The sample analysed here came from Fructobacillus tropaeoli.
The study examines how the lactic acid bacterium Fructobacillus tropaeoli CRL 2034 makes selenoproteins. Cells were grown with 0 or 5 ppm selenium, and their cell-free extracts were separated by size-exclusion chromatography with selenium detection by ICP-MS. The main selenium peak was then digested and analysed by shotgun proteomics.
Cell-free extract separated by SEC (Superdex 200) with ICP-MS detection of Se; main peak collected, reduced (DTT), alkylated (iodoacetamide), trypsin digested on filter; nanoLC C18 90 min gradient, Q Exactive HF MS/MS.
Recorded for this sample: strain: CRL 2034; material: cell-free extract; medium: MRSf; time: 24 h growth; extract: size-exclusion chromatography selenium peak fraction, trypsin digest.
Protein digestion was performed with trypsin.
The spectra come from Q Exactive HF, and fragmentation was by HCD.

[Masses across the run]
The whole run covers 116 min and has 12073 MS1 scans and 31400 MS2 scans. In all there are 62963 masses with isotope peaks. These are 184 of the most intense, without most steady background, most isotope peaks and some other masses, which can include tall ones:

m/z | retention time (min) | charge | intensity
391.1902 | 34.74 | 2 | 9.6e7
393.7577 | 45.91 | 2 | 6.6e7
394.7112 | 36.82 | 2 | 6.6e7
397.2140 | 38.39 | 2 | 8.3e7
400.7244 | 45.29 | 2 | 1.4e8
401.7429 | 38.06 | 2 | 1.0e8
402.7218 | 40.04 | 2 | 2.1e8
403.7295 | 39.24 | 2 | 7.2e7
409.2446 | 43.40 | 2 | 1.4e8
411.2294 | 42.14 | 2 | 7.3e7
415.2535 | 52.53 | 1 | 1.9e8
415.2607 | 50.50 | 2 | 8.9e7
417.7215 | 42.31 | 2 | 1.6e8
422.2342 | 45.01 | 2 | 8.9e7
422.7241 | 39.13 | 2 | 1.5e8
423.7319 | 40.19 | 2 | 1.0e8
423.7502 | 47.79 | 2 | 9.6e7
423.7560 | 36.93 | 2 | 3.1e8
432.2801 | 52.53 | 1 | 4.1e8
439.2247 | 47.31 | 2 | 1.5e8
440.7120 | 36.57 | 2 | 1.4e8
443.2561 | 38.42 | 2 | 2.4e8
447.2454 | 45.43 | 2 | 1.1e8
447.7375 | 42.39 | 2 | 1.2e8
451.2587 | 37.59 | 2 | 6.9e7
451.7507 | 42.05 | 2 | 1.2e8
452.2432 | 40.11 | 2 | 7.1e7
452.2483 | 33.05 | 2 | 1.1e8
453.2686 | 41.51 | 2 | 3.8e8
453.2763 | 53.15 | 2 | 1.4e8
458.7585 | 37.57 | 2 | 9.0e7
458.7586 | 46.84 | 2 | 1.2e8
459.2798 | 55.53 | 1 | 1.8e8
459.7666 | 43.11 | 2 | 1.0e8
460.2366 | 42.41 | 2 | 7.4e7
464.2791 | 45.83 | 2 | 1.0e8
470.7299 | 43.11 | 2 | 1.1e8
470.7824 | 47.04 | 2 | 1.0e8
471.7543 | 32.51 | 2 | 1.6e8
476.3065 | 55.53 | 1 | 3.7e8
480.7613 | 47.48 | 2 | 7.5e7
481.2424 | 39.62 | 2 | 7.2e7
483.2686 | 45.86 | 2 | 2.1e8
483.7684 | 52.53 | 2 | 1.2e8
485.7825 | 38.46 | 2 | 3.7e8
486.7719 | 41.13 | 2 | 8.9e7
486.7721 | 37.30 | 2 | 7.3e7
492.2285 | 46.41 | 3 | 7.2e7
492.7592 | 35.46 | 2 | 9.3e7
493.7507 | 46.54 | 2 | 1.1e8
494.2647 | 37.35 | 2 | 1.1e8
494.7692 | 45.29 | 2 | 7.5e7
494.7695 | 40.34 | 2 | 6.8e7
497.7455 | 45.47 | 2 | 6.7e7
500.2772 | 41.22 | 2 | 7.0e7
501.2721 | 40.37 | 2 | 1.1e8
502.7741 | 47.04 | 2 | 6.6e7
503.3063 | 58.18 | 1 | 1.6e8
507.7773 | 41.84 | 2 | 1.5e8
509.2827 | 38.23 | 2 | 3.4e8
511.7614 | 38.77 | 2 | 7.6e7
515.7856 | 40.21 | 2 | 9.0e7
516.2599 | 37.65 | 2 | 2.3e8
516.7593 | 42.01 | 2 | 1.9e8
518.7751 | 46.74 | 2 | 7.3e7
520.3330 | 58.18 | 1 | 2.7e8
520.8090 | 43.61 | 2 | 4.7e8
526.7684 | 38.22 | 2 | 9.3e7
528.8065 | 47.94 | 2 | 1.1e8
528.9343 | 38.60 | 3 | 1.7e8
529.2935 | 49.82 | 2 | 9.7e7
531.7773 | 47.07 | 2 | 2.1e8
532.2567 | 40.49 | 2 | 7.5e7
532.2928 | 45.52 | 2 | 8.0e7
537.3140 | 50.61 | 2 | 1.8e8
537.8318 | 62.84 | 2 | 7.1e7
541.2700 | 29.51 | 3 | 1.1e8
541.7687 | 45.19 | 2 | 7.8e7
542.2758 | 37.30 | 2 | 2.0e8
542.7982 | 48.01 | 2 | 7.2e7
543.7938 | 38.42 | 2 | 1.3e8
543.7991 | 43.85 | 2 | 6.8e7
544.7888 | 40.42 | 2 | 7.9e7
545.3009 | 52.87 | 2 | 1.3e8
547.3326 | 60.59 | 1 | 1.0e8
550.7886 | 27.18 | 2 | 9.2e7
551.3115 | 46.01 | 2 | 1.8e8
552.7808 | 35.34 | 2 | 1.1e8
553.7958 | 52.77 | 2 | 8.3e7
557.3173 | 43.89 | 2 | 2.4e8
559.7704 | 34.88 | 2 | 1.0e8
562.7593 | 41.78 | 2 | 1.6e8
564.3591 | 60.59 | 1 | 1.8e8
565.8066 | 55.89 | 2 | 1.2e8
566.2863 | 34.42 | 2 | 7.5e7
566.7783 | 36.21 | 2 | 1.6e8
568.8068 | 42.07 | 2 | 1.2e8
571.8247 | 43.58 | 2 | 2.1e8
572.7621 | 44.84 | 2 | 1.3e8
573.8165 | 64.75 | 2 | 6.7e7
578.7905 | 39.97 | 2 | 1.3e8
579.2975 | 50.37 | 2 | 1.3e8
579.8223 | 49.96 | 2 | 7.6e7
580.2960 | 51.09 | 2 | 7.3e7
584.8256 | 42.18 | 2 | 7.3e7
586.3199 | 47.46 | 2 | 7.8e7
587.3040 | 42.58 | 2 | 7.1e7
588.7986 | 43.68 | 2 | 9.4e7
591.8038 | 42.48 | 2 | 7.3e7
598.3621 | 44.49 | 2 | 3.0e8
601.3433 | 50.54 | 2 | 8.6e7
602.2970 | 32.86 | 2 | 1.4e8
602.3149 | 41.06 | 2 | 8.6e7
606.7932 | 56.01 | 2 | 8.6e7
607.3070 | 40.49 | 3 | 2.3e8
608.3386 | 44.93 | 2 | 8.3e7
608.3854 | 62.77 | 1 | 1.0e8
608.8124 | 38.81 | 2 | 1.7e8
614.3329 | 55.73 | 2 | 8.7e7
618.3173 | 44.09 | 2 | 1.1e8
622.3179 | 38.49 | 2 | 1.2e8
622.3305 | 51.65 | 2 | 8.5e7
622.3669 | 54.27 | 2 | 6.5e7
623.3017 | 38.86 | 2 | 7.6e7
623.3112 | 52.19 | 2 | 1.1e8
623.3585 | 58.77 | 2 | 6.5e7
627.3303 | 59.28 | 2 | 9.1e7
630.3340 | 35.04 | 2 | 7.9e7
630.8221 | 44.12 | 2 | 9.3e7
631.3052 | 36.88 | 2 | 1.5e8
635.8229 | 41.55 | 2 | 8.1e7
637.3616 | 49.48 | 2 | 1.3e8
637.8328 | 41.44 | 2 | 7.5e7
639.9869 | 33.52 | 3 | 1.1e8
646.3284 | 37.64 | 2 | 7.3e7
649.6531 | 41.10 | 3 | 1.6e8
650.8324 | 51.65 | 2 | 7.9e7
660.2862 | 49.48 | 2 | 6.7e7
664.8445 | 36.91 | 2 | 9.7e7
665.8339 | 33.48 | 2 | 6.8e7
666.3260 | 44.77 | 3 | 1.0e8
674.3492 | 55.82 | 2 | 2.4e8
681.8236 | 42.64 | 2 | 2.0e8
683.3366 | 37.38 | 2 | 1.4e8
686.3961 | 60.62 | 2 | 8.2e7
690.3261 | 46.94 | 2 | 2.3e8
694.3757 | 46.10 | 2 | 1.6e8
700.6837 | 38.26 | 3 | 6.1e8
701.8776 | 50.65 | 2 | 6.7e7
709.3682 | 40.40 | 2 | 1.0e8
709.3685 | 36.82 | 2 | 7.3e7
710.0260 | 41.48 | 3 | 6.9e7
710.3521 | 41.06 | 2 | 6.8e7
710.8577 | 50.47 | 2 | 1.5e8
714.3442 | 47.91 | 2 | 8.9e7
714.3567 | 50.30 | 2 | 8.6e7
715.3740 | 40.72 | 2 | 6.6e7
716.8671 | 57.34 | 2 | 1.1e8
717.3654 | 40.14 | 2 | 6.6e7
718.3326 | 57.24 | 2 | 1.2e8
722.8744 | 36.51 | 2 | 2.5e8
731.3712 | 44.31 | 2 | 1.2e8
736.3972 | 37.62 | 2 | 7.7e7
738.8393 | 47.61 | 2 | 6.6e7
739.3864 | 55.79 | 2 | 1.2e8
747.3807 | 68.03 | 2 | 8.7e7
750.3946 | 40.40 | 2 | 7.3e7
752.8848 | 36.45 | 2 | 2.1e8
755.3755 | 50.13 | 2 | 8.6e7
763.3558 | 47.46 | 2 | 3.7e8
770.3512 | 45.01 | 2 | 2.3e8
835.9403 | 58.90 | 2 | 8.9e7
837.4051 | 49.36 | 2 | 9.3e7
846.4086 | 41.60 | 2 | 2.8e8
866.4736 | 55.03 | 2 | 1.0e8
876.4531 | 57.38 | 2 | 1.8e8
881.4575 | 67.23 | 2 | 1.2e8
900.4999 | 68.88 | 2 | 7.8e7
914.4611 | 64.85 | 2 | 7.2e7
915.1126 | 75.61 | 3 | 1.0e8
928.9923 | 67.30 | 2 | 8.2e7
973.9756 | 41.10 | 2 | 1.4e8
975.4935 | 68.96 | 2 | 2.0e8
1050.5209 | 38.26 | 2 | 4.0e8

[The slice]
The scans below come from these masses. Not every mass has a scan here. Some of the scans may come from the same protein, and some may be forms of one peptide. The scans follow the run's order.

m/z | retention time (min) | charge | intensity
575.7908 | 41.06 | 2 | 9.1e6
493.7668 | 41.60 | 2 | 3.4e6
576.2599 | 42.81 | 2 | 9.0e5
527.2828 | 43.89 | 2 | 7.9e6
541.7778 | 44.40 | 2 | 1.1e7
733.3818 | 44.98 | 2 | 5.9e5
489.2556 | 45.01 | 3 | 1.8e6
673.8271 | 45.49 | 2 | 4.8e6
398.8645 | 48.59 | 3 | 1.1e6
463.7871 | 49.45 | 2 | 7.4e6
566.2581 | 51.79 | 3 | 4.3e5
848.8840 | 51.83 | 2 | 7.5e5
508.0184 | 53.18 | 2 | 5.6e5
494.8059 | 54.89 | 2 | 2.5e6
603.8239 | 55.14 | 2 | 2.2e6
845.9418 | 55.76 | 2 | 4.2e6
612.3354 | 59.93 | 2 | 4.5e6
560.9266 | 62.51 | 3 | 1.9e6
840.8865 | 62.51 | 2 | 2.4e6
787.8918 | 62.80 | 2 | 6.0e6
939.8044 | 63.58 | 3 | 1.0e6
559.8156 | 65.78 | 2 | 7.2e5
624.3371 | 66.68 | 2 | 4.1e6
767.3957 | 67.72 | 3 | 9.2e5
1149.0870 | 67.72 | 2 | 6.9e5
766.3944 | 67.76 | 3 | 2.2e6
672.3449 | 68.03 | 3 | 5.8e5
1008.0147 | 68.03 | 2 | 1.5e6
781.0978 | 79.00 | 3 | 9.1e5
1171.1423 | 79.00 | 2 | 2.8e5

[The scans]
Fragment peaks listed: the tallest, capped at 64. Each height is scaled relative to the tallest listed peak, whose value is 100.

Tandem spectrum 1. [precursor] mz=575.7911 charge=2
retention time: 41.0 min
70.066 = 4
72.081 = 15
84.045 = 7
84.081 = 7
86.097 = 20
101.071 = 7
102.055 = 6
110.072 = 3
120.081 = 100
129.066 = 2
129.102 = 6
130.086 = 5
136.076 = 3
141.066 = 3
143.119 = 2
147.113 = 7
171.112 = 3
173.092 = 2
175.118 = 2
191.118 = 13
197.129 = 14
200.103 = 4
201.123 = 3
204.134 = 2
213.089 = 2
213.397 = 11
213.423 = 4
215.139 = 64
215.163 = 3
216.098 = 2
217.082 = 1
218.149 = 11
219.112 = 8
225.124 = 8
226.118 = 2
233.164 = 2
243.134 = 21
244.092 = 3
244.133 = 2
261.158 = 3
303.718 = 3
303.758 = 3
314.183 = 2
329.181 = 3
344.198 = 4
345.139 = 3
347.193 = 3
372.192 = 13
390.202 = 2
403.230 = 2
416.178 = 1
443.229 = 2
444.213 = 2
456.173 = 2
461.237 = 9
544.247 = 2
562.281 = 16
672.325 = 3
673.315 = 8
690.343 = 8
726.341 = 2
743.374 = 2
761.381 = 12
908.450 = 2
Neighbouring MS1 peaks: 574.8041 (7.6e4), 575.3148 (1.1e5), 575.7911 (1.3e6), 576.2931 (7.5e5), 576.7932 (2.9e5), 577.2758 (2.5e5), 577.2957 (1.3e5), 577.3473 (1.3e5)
Peak identities: Imm-E-18 = 84.045, Imm-K-17 = 84.081, Imm-L/I = 86.097, Imm-Q = 101.071, a(1) = 102.055, Imm-F = 120.081, y(1)-18 = 129.102, y(1)-17 = 130.086, y(1) = 147.113, FA-28 internal = 191.118, AQ internal = 200.103, y(2)-17 = 201.123, a(2) = 215.139, TN internal = 216.098, y(2) = 218.149, FA internal = 219.112, b(2)-18 = 225.124, LF-28 internal = 233.164, b(2) = 243.134, NE internal = 244.092, LF internal = 261.158, y(3)-18 = 329.181, TNE internal = 345.139, y(3) = 347.193, b(3)-18 = 372.192, b(3) = 390.202, TNEA internal = 416.178, b(4)-18 = 443.229, y(4)-17 = 444.213, b(4) = 461.237, y(5) = 562.281, b(6)-18 = 672.325, b(6)-17 = 673.315, b(6) = 690.343, y(7)-18 = 743.374, y(7) = 761.381, y(8) = 908.450
Best candidate: ELFAQTNEAK
Reliability: 99%

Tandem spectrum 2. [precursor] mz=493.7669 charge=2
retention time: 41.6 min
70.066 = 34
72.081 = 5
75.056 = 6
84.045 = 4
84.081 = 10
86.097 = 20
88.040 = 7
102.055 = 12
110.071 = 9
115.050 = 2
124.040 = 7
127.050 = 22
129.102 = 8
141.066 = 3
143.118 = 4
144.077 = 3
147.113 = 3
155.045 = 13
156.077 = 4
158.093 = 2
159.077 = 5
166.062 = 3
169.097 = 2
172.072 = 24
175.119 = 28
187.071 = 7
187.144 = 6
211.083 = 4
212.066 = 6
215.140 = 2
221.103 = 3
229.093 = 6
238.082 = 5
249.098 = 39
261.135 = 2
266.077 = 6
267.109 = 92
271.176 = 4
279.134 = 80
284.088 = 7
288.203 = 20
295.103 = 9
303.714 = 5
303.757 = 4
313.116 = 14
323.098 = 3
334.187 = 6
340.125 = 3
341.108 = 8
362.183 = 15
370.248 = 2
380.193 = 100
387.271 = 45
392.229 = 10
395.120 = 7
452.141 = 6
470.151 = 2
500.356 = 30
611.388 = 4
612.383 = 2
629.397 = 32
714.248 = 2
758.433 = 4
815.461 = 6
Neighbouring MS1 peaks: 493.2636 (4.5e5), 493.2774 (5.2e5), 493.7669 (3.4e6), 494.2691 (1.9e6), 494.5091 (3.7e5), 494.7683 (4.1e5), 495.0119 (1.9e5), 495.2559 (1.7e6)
Peak identities: Imm-V = 72.081, Imm-E-18 = 84.045, Imm-L/I = 86.097, Imm-E = 102.055, a(2) = 144.077, b(2)-17 = 155.045, y(1)-17 = 158.093, b(2) = 172.072, y(1) = 175.119, b(3)-18 = 211.083, b(3)-17 = 212.066, b(3) = 229.093, y(2)-17 = 271.176, y(2) = 288.203, b(4)-18 = 340.125, b(4)-17 = 341.108, y(3)-17 = 370.248, y(3) = 387.271, b(5)-17 = 470.151, y(4) = 500.356, y(5)-18 = 611.388, y(5) = 629.397, y(6) = 758.433, y(7) = 815.461
Best candidate: GNGEEIVIR
Reliability: 99%

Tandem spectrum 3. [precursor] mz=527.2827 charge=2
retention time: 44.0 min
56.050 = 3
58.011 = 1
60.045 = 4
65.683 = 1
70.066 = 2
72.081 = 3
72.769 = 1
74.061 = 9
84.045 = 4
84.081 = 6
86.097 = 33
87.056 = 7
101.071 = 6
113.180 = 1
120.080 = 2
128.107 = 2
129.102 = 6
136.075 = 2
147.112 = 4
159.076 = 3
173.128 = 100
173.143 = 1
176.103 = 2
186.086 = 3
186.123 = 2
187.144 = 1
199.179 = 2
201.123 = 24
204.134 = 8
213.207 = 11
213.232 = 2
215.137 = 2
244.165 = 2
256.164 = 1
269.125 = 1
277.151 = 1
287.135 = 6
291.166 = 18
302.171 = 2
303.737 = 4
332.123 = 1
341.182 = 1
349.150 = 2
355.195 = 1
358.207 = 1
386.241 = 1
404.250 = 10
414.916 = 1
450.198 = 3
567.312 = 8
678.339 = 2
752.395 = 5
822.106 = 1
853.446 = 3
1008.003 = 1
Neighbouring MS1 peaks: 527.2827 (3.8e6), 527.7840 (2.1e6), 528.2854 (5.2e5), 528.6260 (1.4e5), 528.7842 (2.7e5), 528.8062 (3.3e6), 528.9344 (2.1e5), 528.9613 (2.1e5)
Peak identities: a(1) = 60.045, Imm-T = 74.061, Imm-Q-17 = 84.045, Imm-K-17 = 84.081, Imm-L/I = 86.097, Imm-Q = 101.071, y(1)-18 = 129.102, Imm-Y = 136.075, y(1) = 147.112, TG internal = 159.076, a(2) = 173.128, GQ internal = 186.086, y(2)-18 = 186.123, LT-28 internal = 187.144, b(2) = 201.123, y(2) = 204.134, LT internal = 215.137, TGQ-18 internal = 269.125, TGQ internal = 287.135, y(3) = 291.166, b(3) = 302.171, b(4)-18 = 341.182, GQY internal = 349.150, y(4)-18 = 386.241, y(4) = 404.250, TGQY internal = 450.198, y(5) = 567.312, y(6)-17 = 678.339, y(7) = 752.395, y(8) = 853.446
Best candidate: SLTGQYLSGK
Reliability: 99%

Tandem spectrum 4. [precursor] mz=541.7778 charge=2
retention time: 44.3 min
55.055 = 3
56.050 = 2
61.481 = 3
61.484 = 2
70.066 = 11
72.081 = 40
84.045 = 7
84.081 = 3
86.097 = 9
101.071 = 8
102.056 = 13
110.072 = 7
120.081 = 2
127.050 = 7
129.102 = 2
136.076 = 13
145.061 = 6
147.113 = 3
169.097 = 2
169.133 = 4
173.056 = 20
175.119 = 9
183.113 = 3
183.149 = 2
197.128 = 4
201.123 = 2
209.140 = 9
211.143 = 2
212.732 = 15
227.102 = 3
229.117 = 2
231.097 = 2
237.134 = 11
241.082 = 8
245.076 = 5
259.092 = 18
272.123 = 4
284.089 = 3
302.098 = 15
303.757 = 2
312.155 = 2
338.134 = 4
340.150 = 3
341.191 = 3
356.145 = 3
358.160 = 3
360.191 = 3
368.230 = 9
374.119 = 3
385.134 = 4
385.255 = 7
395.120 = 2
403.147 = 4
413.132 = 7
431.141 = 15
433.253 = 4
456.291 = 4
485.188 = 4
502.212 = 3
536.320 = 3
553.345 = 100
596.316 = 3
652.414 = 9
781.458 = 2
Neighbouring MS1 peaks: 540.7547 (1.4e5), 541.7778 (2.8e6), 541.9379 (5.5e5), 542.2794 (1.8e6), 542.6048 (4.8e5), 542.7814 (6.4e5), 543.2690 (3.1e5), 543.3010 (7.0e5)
Peak identities: Imm-P = 70.066, Imm-V = 72.081, Imm-E-18 = 84.045, Imm-L/I = 86.097, Imm-E = 102.056, a(2) = 145.061, PA internal = 169.097, VP-28 internal = 169.133, b(2) = 173.056, y(1) = 175.119, PL-28 internal = 183.149, VP internal = 197.128, EV-28 internal = 201.123, PL internal = 211.143, EV internal = 229.117, EE-28 internal = 231.097, EE-18 internal = 241.082, DE internal = 245.076, EE internal = 259.092, b(3)-18 = 284.089, b(3) = 302.098, EEV-18 internal = 340.150, EEV internal = 358.160, y(3)-17 = 368.230, DEE internal = 374.119, y(3) = 385.255, a(4) = 403.147, b(4)-18 = 413.132, b(4) = 431.141, y(4) = 456.291, y(5)-17 = 536.320, y(5) = 553.345, y(6) = 652.414, y(7) = 781.458
Best candidate: GDEEVPAPLR
Reliability: 99%

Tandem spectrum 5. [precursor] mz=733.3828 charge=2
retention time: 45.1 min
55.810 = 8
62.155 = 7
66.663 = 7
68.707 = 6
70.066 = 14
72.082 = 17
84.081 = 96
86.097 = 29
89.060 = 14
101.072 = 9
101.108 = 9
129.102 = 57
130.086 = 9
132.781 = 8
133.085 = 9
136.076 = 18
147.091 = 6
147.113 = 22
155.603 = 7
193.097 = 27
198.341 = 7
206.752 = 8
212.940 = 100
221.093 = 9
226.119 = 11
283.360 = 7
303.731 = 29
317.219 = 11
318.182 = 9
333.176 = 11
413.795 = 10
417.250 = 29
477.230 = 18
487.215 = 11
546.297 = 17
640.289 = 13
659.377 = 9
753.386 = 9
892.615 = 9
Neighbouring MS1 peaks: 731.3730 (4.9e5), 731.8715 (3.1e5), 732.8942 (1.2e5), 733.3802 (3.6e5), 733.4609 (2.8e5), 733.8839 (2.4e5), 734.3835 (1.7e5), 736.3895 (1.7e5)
Peak identities: Imm-K-17 = 84.081, Imm-L/I = 86.097, Imm-Q = 101.072, a(1) = 101.108, y(1)-18 = 129.102, y(1)-17 = 130.086, Imm-Y = 136.076, y(1) = 147.113, b(2)-18 = 226.119, y(3) = 333.176, y(5) = 477.230, b(4) = 487.215, y(6) = 640.289, y(7) = 753.386
Best candidate: KDQDLILYGSGEK
Reliability: 99%

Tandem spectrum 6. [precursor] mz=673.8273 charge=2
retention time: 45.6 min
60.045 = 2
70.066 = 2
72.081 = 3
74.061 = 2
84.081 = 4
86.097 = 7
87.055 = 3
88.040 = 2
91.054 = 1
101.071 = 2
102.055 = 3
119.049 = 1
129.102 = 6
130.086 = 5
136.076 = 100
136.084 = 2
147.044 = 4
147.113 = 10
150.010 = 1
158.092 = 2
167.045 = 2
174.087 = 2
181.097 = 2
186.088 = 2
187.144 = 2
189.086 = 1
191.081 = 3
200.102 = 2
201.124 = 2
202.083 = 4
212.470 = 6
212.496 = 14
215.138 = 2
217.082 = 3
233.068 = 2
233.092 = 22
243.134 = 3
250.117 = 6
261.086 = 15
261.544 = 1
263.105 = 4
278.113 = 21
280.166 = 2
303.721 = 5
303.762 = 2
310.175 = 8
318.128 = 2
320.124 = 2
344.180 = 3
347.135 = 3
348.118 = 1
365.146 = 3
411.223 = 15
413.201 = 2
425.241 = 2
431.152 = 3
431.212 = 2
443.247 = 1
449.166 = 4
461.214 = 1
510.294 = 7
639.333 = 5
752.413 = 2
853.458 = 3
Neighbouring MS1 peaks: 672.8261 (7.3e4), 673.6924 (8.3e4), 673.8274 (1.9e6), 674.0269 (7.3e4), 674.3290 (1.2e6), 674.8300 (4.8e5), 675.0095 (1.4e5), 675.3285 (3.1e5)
Peak identities: Imm-S = 60.045, Imm-V = 72.081, Imm-T = 74.061, Imm-K-17 = 84.081, Imm-L/I = 86.097, Imm-N = 87.055, Imm-E = 102.055, y(1)-18 = 129.102, y(1)-17 = 130.086, Imm-Y = 136.076, y(1) = 147.113, NS-28 internal = 174.087, TL-28 internal = 187.144, SE-28 internal = 189.086, VT internal = 201.124, NS internal = 202.083, TL internal = 215.138, SE internal = 217.082, LE internal = 243.134, a(2) = 250.117, b(2)-17 = 261.086, b(2) = 278.113, y(2) = 310.175, SET internal = 318.128, ETL internal = 344.180, b(3)-18 = 347.135, b(3)-17 = 348.118, b(3) = 365.146, y(3) = 411.223, SETL internal = 431.212, TLEV internal = 443.247, y(4) = 510.294, y(5) = 639.333, y(6) = 752.413, y(7) = 853.458
Best candidate: YNSETLEVTYK
Reliability: 99%

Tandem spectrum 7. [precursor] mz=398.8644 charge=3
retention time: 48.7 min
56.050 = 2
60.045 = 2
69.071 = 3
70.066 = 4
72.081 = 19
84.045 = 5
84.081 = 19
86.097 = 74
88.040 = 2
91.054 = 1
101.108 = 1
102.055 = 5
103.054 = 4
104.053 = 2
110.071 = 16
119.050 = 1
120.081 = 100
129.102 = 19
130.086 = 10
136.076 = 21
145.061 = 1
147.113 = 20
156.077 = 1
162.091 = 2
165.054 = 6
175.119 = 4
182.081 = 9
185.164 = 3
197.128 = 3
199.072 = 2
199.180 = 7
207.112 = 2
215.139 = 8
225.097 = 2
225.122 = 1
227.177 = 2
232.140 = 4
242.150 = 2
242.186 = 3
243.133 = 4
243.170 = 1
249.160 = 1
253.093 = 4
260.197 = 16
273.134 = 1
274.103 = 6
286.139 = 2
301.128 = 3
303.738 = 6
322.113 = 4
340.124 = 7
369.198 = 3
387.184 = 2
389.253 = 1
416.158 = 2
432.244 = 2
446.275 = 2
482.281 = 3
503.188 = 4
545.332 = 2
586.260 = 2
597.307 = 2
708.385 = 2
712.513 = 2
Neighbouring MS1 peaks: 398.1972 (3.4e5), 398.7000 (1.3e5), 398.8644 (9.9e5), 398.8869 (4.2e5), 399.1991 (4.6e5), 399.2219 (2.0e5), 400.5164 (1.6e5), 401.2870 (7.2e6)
Peak identities: Imm-S = 60.045, Imm-K-17 = 84.081, Imm-L/I = 86.097, Imm-D = 88.040, Imm-K = 101.108, Imm-H = 110.071, Imm-F = 120.081, y(1)-18 = 129.102, y(1)-17 = 130.086, Imm-Y = 136.076, y(1) = 147.113, a(2) = 207.112, DH-28 internal = 225.097, y(2)-18 = 242.186, y(2)-17 = 243.170, DH internal = 253.093, y(2) = 260.197, HY-28 internal = 273.134, LGD internal = 286.139, HY internal = 301.128, SDH-18 internal = 322.113, SDH internal = 340.124, DHY internal = 416.158, y(4) = 432.244, SDHY internal = 503.188, y(5) = 545.332, y(6) = 708.385
Best candidate: FSDHYLGDLK
Reliability: 99%

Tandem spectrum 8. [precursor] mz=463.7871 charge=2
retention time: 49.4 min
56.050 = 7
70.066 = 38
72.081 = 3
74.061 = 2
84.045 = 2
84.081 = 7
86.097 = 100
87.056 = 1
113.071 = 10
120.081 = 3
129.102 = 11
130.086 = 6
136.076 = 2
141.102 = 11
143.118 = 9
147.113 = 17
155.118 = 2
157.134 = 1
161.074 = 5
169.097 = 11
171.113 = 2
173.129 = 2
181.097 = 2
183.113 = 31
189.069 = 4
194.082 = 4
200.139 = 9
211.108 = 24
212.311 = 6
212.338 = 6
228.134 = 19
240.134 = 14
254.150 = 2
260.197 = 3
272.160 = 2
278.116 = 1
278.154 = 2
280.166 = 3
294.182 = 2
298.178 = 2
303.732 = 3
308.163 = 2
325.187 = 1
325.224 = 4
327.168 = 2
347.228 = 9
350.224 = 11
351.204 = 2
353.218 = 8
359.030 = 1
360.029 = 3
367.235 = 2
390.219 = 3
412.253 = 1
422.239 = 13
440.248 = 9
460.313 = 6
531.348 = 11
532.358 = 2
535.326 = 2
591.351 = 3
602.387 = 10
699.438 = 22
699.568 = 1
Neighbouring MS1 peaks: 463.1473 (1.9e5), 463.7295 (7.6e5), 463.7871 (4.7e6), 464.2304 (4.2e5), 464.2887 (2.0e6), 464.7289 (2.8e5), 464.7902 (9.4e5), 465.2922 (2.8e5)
Peak identities: Imm-P = 70.066, Imm-K-17 = 84.081, Imm-L/I = 86.097, Imm-N = 87.056, y(1)-18 = 129.102, y(1)-17 = 130.086, PA-28 internal = 141.102, y(1) = 147.113, PA internal = 169.097, a(2) = 200.139, b(2)-17 = 211.108, b(2) = 228.134, PAA internal = 240.134, ALS-18 internal = 254.150, y(2) = 260.197, ALS internal = 272.160, b(3)-17 = 308.163, b(3) = 325.187, y(3) = 347.228, y(7)^2 = 350.224, PAAL internal = 353.218, PAALS internal = 440.248, y(4) = 460.313, y(5) = 531.348, y(6) = 602.387, y(7) = 699.438
Best candidate: LNPAALSIK
Reliability: 99%

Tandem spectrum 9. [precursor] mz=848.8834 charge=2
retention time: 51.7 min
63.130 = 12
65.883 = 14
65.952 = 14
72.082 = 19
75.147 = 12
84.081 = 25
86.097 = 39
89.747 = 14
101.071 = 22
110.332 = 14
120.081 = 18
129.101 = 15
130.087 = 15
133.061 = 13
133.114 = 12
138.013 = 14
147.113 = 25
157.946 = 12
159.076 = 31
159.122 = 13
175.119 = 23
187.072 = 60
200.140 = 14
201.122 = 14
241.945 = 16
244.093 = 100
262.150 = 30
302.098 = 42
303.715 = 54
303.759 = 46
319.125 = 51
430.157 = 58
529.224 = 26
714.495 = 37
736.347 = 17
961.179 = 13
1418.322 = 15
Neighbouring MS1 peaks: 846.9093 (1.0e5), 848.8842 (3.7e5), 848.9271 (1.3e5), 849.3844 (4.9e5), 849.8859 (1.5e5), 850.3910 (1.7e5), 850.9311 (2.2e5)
Peak identities: Imm-V = 72.082, Imm-Q = 101.071, Imm-F = 120.081, a(2) = 159.076, y(1) = 175.119, b(2) = 187.072, y(2) = 262.150, b(3) = 302.098, b(4) = 430.157, b(5) = 529.224, y(6) = 736.347
Best candidate: DADQVFEGVM[Oxidation]NNVSR
Reliability: 99%

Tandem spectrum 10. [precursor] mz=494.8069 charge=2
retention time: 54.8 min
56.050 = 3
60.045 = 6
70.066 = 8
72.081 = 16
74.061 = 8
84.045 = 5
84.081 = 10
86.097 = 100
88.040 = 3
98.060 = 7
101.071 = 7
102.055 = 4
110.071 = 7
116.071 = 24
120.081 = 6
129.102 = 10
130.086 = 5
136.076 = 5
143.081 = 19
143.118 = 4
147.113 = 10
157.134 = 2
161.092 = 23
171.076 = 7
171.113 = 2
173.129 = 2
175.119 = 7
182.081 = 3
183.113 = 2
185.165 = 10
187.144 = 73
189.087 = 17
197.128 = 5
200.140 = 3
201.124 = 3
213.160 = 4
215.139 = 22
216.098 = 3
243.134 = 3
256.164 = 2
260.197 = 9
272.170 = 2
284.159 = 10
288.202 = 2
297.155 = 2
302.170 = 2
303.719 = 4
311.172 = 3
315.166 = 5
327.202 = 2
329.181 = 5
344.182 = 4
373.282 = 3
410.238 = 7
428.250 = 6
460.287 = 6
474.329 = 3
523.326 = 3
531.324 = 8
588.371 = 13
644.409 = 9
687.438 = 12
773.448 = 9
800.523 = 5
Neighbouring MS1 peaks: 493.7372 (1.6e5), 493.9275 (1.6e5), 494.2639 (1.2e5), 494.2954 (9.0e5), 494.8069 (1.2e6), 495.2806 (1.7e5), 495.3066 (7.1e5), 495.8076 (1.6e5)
Peak identities: a(1) = 60.045, Imm-V = 72.081, Imm-T = 74.061, Imm-K-17 = 84.081, Imm-L/I = 86.097, y(1)-18 = 129.102, y(1)-17 = 130.086, y(1) = 147.113, a(2) = 161.092, b(2)-18 = 171.076, LV-28 internal = 185.165, b(2) = 189.087, LV internal = 213.160, NT internal = 216.098, y(2) = 260.197, b(3)-18 = 284.159, VNT-18 internal = 297.155, b(3) = 302.170, NTI-18 internal = 311.172, VNT internal = 315.166, LVN internal = 327.202, NTI internal = 329.181, y(3) = 373.282, TLVN internal = 428.250, y(4) = 474.329, y(5) = 588.371, y(6) = 687.438, y(7) = 800.523
Best candidate: STLVNTILK
Reliability: 99%
Another precursor seems to contribute: TLELATALR (2+), giving y(1) = 175.119, b(2) = 215.139, y(2) = 288.202, b(3) = 344.182, y(4) = 460.287, y(5) = 531.324, y(6) = 644.409, y(7) = 773.448

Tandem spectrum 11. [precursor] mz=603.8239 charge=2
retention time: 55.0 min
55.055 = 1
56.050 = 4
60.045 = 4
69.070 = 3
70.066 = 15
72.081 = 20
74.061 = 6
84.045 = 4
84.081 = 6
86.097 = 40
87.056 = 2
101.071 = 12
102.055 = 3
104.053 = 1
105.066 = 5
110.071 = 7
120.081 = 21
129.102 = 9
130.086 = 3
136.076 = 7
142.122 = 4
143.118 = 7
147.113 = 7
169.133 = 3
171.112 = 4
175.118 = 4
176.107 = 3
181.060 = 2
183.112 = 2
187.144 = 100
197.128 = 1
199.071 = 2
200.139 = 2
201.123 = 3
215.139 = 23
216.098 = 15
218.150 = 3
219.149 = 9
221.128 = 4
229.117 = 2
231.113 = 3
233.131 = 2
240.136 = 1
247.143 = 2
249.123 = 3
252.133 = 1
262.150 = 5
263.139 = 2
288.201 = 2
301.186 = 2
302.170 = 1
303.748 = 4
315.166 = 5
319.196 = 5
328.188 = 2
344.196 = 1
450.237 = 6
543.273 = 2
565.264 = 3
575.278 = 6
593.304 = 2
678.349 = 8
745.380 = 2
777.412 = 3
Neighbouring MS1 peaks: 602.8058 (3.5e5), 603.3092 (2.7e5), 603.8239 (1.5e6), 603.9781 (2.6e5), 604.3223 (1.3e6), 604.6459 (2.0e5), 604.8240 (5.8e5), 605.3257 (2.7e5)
Peak identities: Imm-S = 60.045, Imm-V = 72.081, a(1) = 74.061, Imm-Q-17 = 84.045, Imm-K-17 = 84.081, Imm-L/I = 86.097, Imm-Q = 101.071, Imm-M = 104.053, y(1)-18 = 129.102, y(1)-17 = 130.086, y(1) = 147.113, a(2) = 187.144, b(2)-18 = 197.128, y(2)-18 = 200.139, y(2)-17 = 201.123, b(2) = 215.139, SQ internal = 216.098, y(2) = 218.150, LD internal = 229.117, y(3)-18 = 301.186, b(3) = 302.170, SQV internal = 315.166, y(3) = 319.196, VLD internal = 328.188, y(4) = 450.237, y(5) = 565.264, y(6) = 678.349, y(7) = 777.412
Best candidate: TISQVLDMTAK
Reliability: 99%

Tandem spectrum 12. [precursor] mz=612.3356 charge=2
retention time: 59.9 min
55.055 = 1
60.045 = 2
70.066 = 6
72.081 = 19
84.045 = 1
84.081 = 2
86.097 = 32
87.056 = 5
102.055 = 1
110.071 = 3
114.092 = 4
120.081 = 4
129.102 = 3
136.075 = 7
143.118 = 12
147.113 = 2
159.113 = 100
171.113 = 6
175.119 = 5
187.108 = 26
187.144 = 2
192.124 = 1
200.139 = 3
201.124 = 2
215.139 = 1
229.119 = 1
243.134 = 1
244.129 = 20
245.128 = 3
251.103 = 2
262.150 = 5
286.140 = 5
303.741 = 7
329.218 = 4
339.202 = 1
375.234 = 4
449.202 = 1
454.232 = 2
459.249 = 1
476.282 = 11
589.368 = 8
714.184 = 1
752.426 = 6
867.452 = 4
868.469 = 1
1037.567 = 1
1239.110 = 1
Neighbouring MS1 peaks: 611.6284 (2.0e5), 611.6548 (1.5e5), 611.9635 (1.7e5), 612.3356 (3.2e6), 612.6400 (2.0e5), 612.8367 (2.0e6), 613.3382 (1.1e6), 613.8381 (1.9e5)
Peak identities: a(1) = 60.045, Imm-V = 72.081, Imm-L/I = 86.097, Imm-Y = 136.075, GL-28 internal = 143.118, a(2) = 159.113, GL internal = 171.113, y(1) = 175.119, b(2) = 187.108, LT-28 internal = 187.144, LS internal = 201.124, LT internal = 215.139, LD internal = 229.119, b(3) = 244.129, y(2)-17 = 245.128, y(2) = 262.150, GLD internal = 286.140, b(4)-18 = 339.202, y(3) = 375.234, GLDY internal = 449.202, b(5)-18 = 454.232, y(4)-17 = 459.249, y(4) = 476.282, y(5) = 589.368, y(6) = 752.426, y(7) = 867.452, y(9) = 1037.567
Best candidate: SVGLDYLTLSR
Reliability: 99%

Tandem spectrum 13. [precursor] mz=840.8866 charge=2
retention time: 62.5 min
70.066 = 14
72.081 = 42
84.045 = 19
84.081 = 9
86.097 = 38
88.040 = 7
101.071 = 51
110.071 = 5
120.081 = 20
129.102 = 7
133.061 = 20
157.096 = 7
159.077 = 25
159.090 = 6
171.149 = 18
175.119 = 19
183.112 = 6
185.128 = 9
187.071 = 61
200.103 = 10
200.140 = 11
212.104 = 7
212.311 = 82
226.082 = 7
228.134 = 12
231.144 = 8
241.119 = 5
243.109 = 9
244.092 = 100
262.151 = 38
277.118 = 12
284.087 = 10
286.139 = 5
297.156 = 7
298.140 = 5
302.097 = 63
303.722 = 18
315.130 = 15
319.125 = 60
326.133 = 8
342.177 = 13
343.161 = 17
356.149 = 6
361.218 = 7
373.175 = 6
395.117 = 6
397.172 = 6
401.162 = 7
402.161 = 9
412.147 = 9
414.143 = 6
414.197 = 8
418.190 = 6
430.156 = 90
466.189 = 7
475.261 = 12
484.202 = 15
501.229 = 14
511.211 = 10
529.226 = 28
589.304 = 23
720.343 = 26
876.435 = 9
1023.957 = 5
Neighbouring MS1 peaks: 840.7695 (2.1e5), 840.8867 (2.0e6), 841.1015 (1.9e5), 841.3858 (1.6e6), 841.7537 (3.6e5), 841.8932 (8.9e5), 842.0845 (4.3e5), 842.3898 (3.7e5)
Against scan 9, the neutral mass is about 15.99 Da lighter. The peaks in common include scan 9's b(2), b(3), b(4), b(5), y(1) and y(2). Shifted by that mass: that scan's y(6) to 720.343.
Peak identities: Imm-V = 72.081, Imm-E-18 = 84.045, a(1) = 88.040, Imm-Q = 101.071, Imm-F = 120.081, GV-28 internal = 129.102, GV internal = 157.096, a(2) = 159.077, y(1) = 175.119, b(2) = 187.071, QV-28 internal = 200.140, QV internal = 228.134, DQ internal = 244.092, y(2) = 262.151, FE internal = 277.118, b(3)-18 = 284.087, EGV internal = 286.139, b(3) = 302.097, ADQ internal = 315.130, DQV internal = 343.161, y(3) = 361.218, a(4) = 402.161, b(4)-18 = 412.147, ADQV internal = 414.197, b(4) = 430.156, y(4) = 475.261, a(5) = 501.229, b(5)-18 = 511.211, b(5) = 529.226, y(5) = 589.304, y(6) = 720.343, y(8) = 876.435
Best candidate: DADQVFEGVMNNVSR
Reliability: 99%

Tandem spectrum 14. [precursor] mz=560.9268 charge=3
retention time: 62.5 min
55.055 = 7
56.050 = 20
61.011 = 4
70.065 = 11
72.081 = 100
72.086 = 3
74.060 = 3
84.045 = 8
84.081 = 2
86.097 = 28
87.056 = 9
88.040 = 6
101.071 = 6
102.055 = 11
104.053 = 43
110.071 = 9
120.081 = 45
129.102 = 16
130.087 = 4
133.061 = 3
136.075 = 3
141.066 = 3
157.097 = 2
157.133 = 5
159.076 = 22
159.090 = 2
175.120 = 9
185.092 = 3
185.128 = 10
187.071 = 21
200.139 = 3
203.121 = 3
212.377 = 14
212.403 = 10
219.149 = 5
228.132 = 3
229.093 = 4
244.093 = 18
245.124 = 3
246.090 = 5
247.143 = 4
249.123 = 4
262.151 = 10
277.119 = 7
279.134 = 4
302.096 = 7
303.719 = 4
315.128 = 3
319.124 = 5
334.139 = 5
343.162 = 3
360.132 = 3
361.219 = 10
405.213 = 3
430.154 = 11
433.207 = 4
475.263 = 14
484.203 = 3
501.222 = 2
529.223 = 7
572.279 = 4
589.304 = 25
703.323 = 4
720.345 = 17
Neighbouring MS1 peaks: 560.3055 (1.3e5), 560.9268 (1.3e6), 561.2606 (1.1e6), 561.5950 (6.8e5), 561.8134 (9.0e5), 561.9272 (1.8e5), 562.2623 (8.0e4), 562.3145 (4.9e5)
The same neutral mass as scan 13, at another charge and at about the same time. Shared peaks include scan 13's b(4), b(5), y(1), y(2), y(3), y(4), y(5) and y(6).
Peak identities: Imm-V = 72.081, Imm-E-18 = 84.045, Imm-N = 87.056, a(1) = 88.040, Imm-Q = 101.071, Imm-E = 102.055, Imm-M = 104.053, Imm-F = 120.081, GV-28 internal = 129.102, GV internal = 157.097, a(2) = 159.076, y(1) = 175.120, b(2) = 187.071, QV-28 internal = 200.139, VF-28 internal = 219.149, QV internal = 228.132, NN internal = 229.093, DQ internal = 244.093, y(2)-17 = 245.124, MN internal = 246.090, VF internal = 247.143, FE-28 internal = 249.123, y(2) = 262.151, FE internal = 277.119, b(3) = 302.096, ADQ internal = 315.128, FEG internal = 334.139, DQV internal = 343.162, MNN internal = 360.132, y(3) = 361.219, b(4) = 430.154, VFEG internal = 433.207, y(4) = 475.263, b(5) = 529.223, y(5)-17 = 572.279, y(5) = 589.304, y(6)-17 = 703.323, y(6) = 720.345
Best candidate: DADQVFEGVMNNVSR
Reliability: 99%

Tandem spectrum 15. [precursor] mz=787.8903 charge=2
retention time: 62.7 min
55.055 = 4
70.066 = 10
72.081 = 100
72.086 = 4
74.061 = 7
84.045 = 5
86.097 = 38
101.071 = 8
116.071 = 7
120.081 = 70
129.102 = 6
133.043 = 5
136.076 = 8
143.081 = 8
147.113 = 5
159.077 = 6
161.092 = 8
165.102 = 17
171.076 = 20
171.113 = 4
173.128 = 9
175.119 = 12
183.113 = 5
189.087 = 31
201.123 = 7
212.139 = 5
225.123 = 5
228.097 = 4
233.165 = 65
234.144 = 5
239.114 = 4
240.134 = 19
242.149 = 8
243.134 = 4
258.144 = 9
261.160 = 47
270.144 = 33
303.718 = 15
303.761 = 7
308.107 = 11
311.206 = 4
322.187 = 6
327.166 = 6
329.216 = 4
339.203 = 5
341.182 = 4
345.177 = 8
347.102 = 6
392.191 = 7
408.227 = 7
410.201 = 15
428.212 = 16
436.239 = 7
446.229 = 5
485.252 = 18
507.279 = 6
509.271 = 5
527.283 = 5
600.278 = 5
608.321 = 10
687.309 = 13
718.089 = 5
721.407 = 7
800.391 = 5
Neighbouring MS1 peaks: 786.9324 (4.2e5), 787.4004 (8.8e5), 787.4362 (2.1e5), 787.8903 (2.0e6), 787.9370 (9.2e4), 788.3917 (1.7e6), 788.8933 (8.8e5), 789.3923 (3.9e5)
Peak identities: Imm-V = 72.081, Imm-T = 74.061, Imm-E-18 = 84.045, Imm-L/I = 86.097, Imm-F = 120.081, Imm-Y = 136.076, GT internal = 159.077, a(2) = 161.092, b(2)-18 = 171.076, TV-28 internal = 173.128, y(1) = 175.119, TV-18 internal = 183.113, b(2) = 189.087, TV internal = 201.123, EI-18 internal = 225.123, TVG-18 internal = 240.134, EI internal = 243.134, TVG internal = 258.144, b(3)-18 = 270.144, y(2) = 322.187, b(4)-18 = 327.166, b(4) = 345.177, b(5)-18 = 428.212, b(5) = 446.229, y(3) = 485.252, b(6)-18 = 527.283, y(4) = 600.278, y(5) = 687.309, y(6) = 800.391
Best candidate: STVGTVTEISDYFR
Reliability: 99%

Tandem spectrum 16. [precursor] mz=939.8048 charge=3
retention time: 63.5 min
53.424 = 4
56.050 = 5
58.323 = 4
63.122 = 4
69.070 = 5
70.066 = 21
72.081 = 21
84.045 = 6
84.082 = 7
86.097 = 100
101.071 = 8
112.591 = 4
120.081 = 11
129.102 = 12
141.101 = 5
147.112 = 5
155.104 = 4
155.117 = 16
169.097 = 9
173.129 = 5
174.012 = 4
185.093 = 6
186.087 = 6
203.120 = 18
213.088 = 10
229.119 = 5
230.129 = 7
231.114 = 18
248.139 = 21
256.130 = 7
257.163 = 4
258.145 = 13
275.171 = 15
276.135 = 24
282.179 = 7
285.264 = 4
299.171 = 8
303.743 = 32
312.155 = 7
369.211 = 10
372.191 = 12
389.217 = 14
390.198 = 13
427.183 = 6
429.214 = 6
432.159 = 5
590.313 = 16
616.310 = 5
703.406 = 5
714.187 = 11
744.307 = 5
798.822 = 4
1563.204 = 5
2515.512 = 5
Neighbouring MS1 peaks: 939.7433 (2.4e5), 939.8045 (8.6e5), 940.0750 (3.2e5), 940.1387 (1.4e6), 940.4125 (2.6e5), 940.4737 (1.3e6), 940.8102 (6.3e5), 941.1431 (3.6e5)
Peak identities: Imm-P = 70.066, Imm-V = 72.081, Imm-Q-17 = 84.045, Imm-K-17 = 84.082, Imm-L/I = 86.097, a(1) = 101.071, Imm-F = 120.081, y(1)-18 = 129.102, PA-28 internal = 141.101, y(1) = 147.112, PA internal = 169.097, SP internal = 185.093, GQ internal = 186.087, PD internal = 213.088, ID internal = 229.119, a(2) = 248.139, SPA internal = 256.130, y(2)-18 = 257.163, y(2)-17 = 258.145, y(2) = 275.171, b(2) = 276.135, PAI internal = 282.179, LGQ internal = 299.171, PDV internal = 312.155, LSPA internal = 369.211, b(3)-17 = 372.191, b(3) = 389.217, y(3) = 390.198, PDVD internal = 427.183, b(4)-17 = 429.214, y(5) = 590.313
Best candidate: QFLGQMDKPDVDSIDGLSPAISIDQK
Reliability: 90%

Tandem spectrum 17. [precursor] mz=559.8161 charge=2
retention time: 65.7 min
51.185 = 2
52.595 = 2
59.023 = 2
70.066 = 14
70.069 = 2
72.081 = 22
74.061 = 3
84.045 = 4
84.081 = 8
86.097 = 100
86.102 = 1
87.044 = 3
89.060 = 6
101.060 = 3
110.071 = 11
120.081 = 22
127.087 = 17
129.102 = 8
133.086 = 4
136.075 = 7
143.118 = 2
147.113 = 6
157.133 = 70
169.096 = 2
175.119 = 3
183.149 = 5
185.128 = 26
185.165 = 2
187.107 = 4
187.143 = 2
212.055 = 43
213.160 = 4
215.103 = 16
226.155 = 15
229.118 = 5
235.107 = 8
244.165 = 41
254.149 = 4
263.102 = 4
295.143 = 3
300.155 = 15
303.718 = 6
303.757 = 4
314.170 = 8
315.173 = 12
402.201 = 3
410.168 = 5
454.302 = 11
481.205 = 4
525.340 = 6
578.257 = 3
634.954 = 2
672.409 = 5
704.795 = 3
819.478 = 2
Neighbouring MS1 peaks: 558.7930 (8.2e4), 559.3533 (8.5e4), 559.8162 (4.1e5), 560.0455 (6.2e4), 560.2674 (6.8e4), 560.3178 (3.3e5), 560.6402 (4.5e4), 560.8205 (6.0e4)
Peak identities: Imm-P = 70.066, Imm-K-17 = 84.081, Imm-L/I = 86.097, Imm-F = 120.081, y(1)-18 = 129.102, y(1) = 147.113, a(2) = 157.133, AP internal = 169.096, b(2) = 185.128, y(2)-18 = 226.155, LD internal = 229.118, DF-28 internal = 235.107, y(2) = 244.165, DF internal = 263.102, FF internal = 295.143, b(3) = 300.155, DFF internal = 410.168, y(4) = 454.302, DFFA internal = 481.205, y(5) = 525.340, y(6) = 672.409, y(7) = 819.478
Best candidate: ALDFFAPIPK
Reliability: 99%

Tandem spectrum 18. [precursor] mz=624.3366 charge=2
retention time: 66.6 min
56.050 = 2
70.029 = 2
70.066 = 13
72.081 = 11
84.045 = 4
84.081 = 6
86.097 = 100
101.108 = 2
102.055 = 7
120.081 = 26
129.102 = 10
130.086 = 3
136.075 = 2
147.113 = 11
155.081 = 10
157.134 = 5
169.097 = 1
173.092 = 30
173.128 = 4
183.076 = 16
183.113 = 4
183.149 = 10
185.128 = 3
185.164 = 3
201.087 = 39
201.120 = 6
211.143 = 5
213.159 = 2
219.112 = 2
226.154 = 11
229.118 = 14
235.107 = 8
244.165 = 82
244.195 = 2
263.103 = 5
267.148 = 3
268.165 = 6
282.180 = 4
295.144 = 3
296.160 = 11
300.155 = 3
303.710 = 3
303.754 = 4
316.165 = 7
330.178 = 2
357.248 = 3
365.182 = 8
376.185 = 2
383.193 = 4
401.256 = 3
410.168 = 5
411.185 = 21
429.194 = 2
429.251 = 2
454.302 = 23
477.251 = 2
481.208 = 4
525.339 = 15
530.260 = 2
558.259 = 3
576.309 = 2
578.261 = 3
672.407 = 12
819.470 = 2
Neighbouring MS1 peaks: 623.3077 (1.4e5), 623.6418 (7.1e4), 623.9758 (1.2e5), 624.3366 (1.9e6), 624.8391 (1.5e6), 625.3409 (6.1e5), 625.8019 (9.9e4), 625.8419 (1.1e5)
Against scan 17, this peptide measures about 129.04 Da heavier. The peaks in common include that scan's y(1), y(2), y(4), y(5), y(6) and y(7). Shifted by that mass: scan 17's b(3) to 429.194 (b(4) here).
Peak identities: Imm-P = 70.066, Imm-E-18 = 84.045, Imm-K-17 = 84.081, Imm-L/I = 86.097, Imm-K = 101.108, a(1) = 102.055, Imm-F = 120.081, y(1)-18 = 129.102, y(1)-17 = 130.086, y(1) = 147.113, AL-28 internal = 157.134, AP internal = 169.097, a(2) = 173.092, b(2)-18 = 183.076, PI-28 internal = 183.149, AL internal = 185.128, b(2) = 201.087, PI internal = 211.143, FA internal = 219.112, y(2)-18 = 226.154, LD internal = 229.118, DF-28 internal = 235.107, y(2) = 244.165, DF internal = 263.103, FF-28 internal = 267.148, API internal = 282.180, FF internal = 295.144, b(3)-18 = 296.160, ALD internal = 300.155, FAP internal = 316.165, y(3) = 357.248, LDF internal = 376.185, DFF internal = 410.168, b(4)-18 = 411.185, b(4) = 429.194, FAPI internal = 429.251, y(4) = 454.302, DFFA internal = 481.208, y(5) = 525.339, b(5)-18 = 558.259, y(6) = 672.407, y(7) = 819.470
Best candidate: EALDFFAPIPK
Reliability: 99%

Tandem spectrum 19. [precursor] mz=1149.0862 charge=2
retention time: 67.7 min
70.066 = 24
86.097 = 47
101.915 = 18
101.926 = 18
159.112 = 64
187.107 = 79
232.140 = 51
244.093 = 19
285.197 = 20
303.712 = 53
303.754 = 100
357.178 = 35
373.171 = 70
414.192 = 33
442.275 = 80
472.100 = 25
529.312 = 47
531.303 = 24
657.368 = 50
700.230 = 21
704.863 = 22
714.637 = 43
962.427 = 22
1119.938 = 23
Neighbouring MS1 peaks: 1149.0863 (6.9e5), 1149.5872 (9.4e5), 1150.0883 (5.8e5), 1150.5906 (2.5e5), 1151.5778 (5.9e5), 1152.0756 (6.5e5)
Peak identities: Imm-P = 70.066, Imm-L/I = 86.097, a(2) = 159.112, b(2) = 187.107, y(2) = 232.140, EN internal = 244.093, IEN internal = 357.178, b(4) = 373.171, y(4) = 442.275, y(5) = 529.312, y(6) = 657.368
Best candidate: SVEGIENLEQVVDIDQSPIGR
Reliability: 90%

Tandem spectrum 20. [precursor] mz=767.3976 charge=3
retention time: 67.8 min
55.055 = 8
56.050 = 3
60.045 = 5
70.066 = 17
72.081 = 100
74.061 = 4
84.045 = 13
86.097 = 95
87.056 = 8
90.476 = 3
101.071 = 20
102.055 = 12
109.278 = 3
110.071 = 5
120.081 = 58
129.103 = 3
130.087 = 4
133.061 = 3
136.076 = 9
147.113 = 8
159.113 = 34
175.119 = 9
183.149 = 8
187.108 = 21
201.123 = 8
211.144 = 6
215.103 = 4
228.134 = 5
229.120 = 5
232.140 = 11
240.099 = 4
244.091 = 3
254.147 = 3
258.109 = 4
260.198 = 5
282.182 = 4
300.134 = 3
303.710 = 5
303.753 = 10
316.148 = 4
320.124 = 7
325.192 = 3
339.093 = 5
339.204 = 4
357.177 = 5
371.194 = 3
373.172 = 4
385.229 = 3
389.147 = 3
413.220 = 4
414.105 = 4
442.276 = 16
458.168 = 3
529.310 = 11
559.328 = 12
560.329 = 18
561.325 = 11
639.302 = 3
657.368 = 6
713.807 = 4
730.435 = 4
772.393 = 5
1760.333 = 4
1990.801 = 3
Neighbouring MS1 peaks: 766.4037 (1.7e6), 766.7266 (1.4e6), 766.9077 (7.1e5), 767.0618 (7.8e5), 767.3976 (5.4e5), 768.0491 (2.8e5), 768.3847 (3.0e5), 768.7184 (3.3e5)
Peak identities: a(1) = 60.045, Imm-P = 70.066, Imm-V = 72.081, Imm-E-18 = 84.045, Imm-L/I = 86.097, Imm-N = 87.056, Imm-Q = 101.071, Imm-E = 102.055, a(2) = 159.113, y(1) = 175.119, PI-28 internal = 183.149, b(2) = 187.108, VE-28 internal = 201.123, PI internal = 211.144, VD internal = 215.103, NL internal = 228.134, VE internal = 229.120, y(2) = 232.140, EQ-18 internal = 240.099, EN internal = 244.091, EQ internal = 258.109, b(3) = 316.148, IEN internal = 357.177, LEQ internal = 371.194, b(4) = 373.172, y(4) = 442.276, y(5) = 529.310, y(6) = 657.368, y(7) = 772.393
Best candidate: SVEGIENLEQVVDIDQSPIGR at M+3
Reliability: 90%

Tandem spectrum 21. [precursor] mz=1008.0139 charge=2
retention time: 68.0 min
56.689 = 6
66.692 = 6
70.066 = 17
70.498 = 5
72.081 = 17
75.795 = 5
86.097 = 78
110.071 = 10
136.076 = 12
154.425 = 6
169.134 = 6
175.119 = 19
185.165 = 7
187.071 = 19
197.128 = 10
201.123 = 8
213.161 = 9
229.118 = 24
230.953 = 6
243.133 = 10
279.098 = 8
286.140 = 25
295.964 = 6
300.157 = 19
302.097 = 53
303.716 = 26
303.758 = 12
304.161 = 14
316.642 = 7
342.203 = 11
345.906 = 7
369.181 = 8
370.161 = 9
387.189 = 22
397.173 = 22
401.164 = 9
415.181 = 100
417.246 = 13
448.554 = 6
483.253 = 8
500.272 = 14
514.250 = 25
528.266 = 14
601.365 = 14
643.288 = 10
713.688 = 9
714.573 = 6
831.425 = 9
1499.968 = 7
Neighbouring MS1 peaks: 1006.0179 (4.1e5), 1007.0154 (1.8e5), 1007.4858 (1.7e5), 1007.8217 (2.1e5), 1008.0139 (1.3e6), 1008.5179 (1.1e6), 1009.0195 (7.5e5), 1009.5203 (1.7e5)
Peak identities: Imm-V = 72.081, Imm-L/I = 86.097, y(1) = 175.119, IV-28 internal = 185.165, GE internal = 187.071, a(2) = 201.123, IV internal = 213.161, b(2) = 229.118, EI internal = 243.133, b(3) = 286.140, GEI internal = 300.157, DGE internal = 302.097, y(2) = 304.161, EIV internal = 342.203, a(4) = 387.189, b(4)-18 = 397.173, b(4) = 415.181, y(3) = 417.246, a(5) = 500.272, b(5) = 528.266, y(5) = 601.365, y(7) = 831.425
Best candidate: IDGEIVELDTVDDLALER
Reliability: 99%

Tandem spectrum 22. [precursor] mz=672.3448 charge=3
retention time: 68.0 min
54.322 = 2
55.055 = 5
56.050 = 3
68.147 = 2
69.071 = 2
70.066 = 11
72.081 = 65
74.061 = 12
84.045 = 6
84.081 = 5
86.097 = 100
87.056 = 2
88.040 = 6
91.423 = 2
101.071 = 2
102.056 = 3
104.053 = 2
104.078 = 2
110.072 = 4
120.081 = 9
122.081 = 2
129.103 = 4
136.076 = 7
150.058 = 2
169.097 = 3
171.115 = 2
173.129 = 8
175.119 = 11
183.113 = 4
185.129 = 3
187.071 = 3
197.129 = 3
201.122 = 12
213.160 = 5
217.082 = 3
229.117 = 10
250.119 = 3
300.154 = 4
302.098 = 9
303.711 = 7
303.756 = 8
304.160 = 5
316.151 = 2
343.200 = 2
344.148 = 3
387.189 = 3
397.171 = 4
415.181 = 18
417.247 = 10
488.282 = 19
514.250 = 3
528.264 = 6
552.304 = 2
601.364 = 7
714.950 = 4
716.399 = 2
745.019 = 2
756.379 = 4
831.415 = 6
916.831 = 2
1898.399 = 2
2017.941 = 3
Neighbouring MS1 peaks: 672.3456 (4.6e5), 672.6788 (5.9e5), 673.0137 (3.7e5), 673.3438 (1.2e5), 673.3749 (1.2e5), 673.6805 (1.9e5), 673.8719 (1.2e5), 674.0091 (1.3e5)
Same neutral mass as scan 21, at another charge and at about the same time. The peaks in common include that scan's b(2), b(4), b(5), y(1), y(2), y(3), y(5) and y(7).
Peak identities: Imm-V = 72.081, Imm-T = 74.061, Imm-E-18 = 84.045, Imm-L/I = 86.097, Imm-D = 88.040, Imm-E = 102.056, y(1) = 175.119, LA internal = 185.129, GE internal = 187.071, a(2) = 201.122, IV internal = 213.160, DT internal = 217.082, b(2) = 229.117, GEI internal = 300.154, DGE internal = 302.098, y(2) = 304.160, DTV internal = 316.151, a(4) = 387.189, b(4)-18 = 397.171, b(4) = 415.181, y(3) = 417.247, y(4) = 488.282, b(5) = 528.264, y(5) = 601.364, y(6) = 716.399, b(7) = 756.379, y(7) = 831.415
Best candidate: IDGEIVELDTVDDLALER
Reliability: 99%

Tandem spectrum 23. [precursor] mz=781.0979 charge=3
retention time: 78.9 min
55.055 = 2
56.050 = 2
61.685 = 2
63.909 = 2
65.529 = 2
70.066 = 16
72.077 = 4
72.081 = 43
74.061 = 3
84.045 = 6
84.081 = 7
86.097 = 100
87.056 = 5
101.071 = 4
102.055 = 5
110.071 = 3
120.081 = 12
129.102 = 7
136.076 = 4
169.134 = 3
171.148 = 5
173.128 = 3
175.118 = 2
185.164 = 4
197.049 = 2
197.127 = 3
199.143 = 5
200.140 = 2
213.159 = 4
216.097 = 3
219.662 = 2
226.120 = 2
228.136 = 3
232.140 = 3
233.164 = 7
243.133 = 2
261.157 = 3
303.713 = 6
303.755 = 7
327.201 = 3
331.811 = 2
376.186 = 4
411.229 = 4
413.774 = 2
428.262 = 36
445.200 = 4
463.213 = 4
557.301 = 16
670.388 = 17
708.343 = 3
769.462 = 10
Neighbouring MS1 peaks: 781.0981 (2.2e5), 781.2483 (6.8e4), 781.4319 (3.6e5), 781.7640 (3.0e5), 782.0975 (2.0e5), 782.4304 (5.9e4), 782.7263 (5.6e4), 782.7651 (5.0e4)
Peak identities: Imm-P = 70.066, Imm-V = 72.081, Imm-T = 74.061, Imm-E-18 = 84.045, Imm-L/I = 86.097, Imm-N = 87.056, Imm-E = 102.055, Imm-F = 120.081, PV-28 internal = 169.134, VV-28 internal = 171.148, y(1) = 175.118, LV-28 internal = 185.164, PV internal = 197.127, VV internal = 199.143, NL-28 internal = 200.140, LV internal = 213.159, TN internal = 216.097, NL internal = 228.136, y(2) = 232.140, a(2) = 233.164, IE internal = 243.133, b(2) = 261.157, GGLV internal = 327.201, b(3) = 376.186, y(4)-17 = 411.229, y(4) = 428.262, b(4)-18 = 445.200, b(4) = 463.213, y(5) = 557.301, y(6) = 670.388, y(7) = 769.462
Best candidate: LFDSIEAATNLAGGLVVLEPVGR
Reliability: 90%

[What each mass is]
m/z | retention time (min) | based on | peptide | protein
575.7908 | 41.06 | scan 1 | ELFAQTNEAK | uvrA
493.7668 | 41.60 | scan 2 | GNGEEIVIR | uvrA
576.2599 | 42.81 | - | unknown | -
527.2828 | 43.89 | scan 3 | SLTGQYLSGK | uvrA
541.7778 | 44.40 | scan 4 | GDEEVPAPLR | uvrA
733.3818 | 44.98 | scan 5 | KDQDLILYGSGEK | uvrA
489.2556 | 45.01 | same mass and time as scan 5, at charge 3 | KDQDLILYGSGEK | uvrA
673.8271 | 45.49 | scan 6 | YNSETLEVTYK | uvrA
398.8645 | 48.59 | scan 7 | FSDHYLGDLK | uvrA
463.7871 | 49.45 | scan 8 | LNPAALSIK | uvrA
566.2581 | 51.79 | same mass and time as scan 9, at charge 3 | DADQVFEGVM[Oxidation]NNVSR | uvrA
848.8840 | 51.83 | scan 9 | DADQVFEGVM[Oxidation]NNVSR | uvrA
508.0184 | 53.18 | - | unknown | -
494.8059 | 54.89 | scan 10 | STLVNTILK | uvrA
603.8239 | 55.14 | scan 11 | TISQVLDMTAK | uvrA
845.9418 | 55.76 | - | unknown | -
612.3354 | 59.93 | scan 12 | SVGLDYLTLSR | uvrA
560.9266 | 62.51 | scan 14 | DADQVFEGVMNNVSR | uvrA
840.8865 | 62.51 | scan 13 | DADQVFEGVMNNVSR | uvrA
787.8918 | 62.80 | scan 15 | STVGTVTEISDYFR | uvrA
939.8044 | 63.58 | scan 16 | QFLGQMDKPDVDSIDGLSPAISIDQK | uvrA
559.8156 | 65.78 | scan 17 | ALDFFAPIPK | uvrA
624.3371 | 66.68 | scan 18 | EALDFFAPIPK | uvrA
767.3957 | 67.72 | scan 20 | SVEGIENLEQVVDIDQSPIGR at M+3 | uvrA
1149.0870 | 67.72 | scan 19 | SVEGIENLEQVVDIDQSPIGR | uvrA
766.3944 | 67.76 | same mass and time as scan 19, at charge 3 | SVEGIENLEQVVDIDQSPIGR | uvrA
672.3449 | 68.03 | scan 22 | IDGEIVELDTVDDLALER | uvrA
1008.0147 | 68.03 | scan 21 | IDGEIVELDTVDDLALER | uvrA
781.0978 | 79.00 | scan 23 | LFDSIEAATNLAGGLVVLEPVGR | uvrA
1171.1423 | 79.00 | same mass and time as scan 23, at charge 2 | LFDSIEAATNLAGGLVVLEPVGR | uvrA

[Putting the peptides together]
- Scans 1, 2, 3, 4, 5, 6, 7, 8, 9, 10, 11, 12, 13, 14, 15, 16, 17, 18, 19, 20, 21, 22 and 23: 19 peptides of UvrABC system protein A (uvrA, A0ABN9YX64). These scans cover residues 65-90, 98-111, 181-198, 221-263, 350-362, 377-391, 422-430, 480-490, 594-603, 615-623, 654-662, 681-701, 719-728, 777-787 and 790-811 of its 962 residues.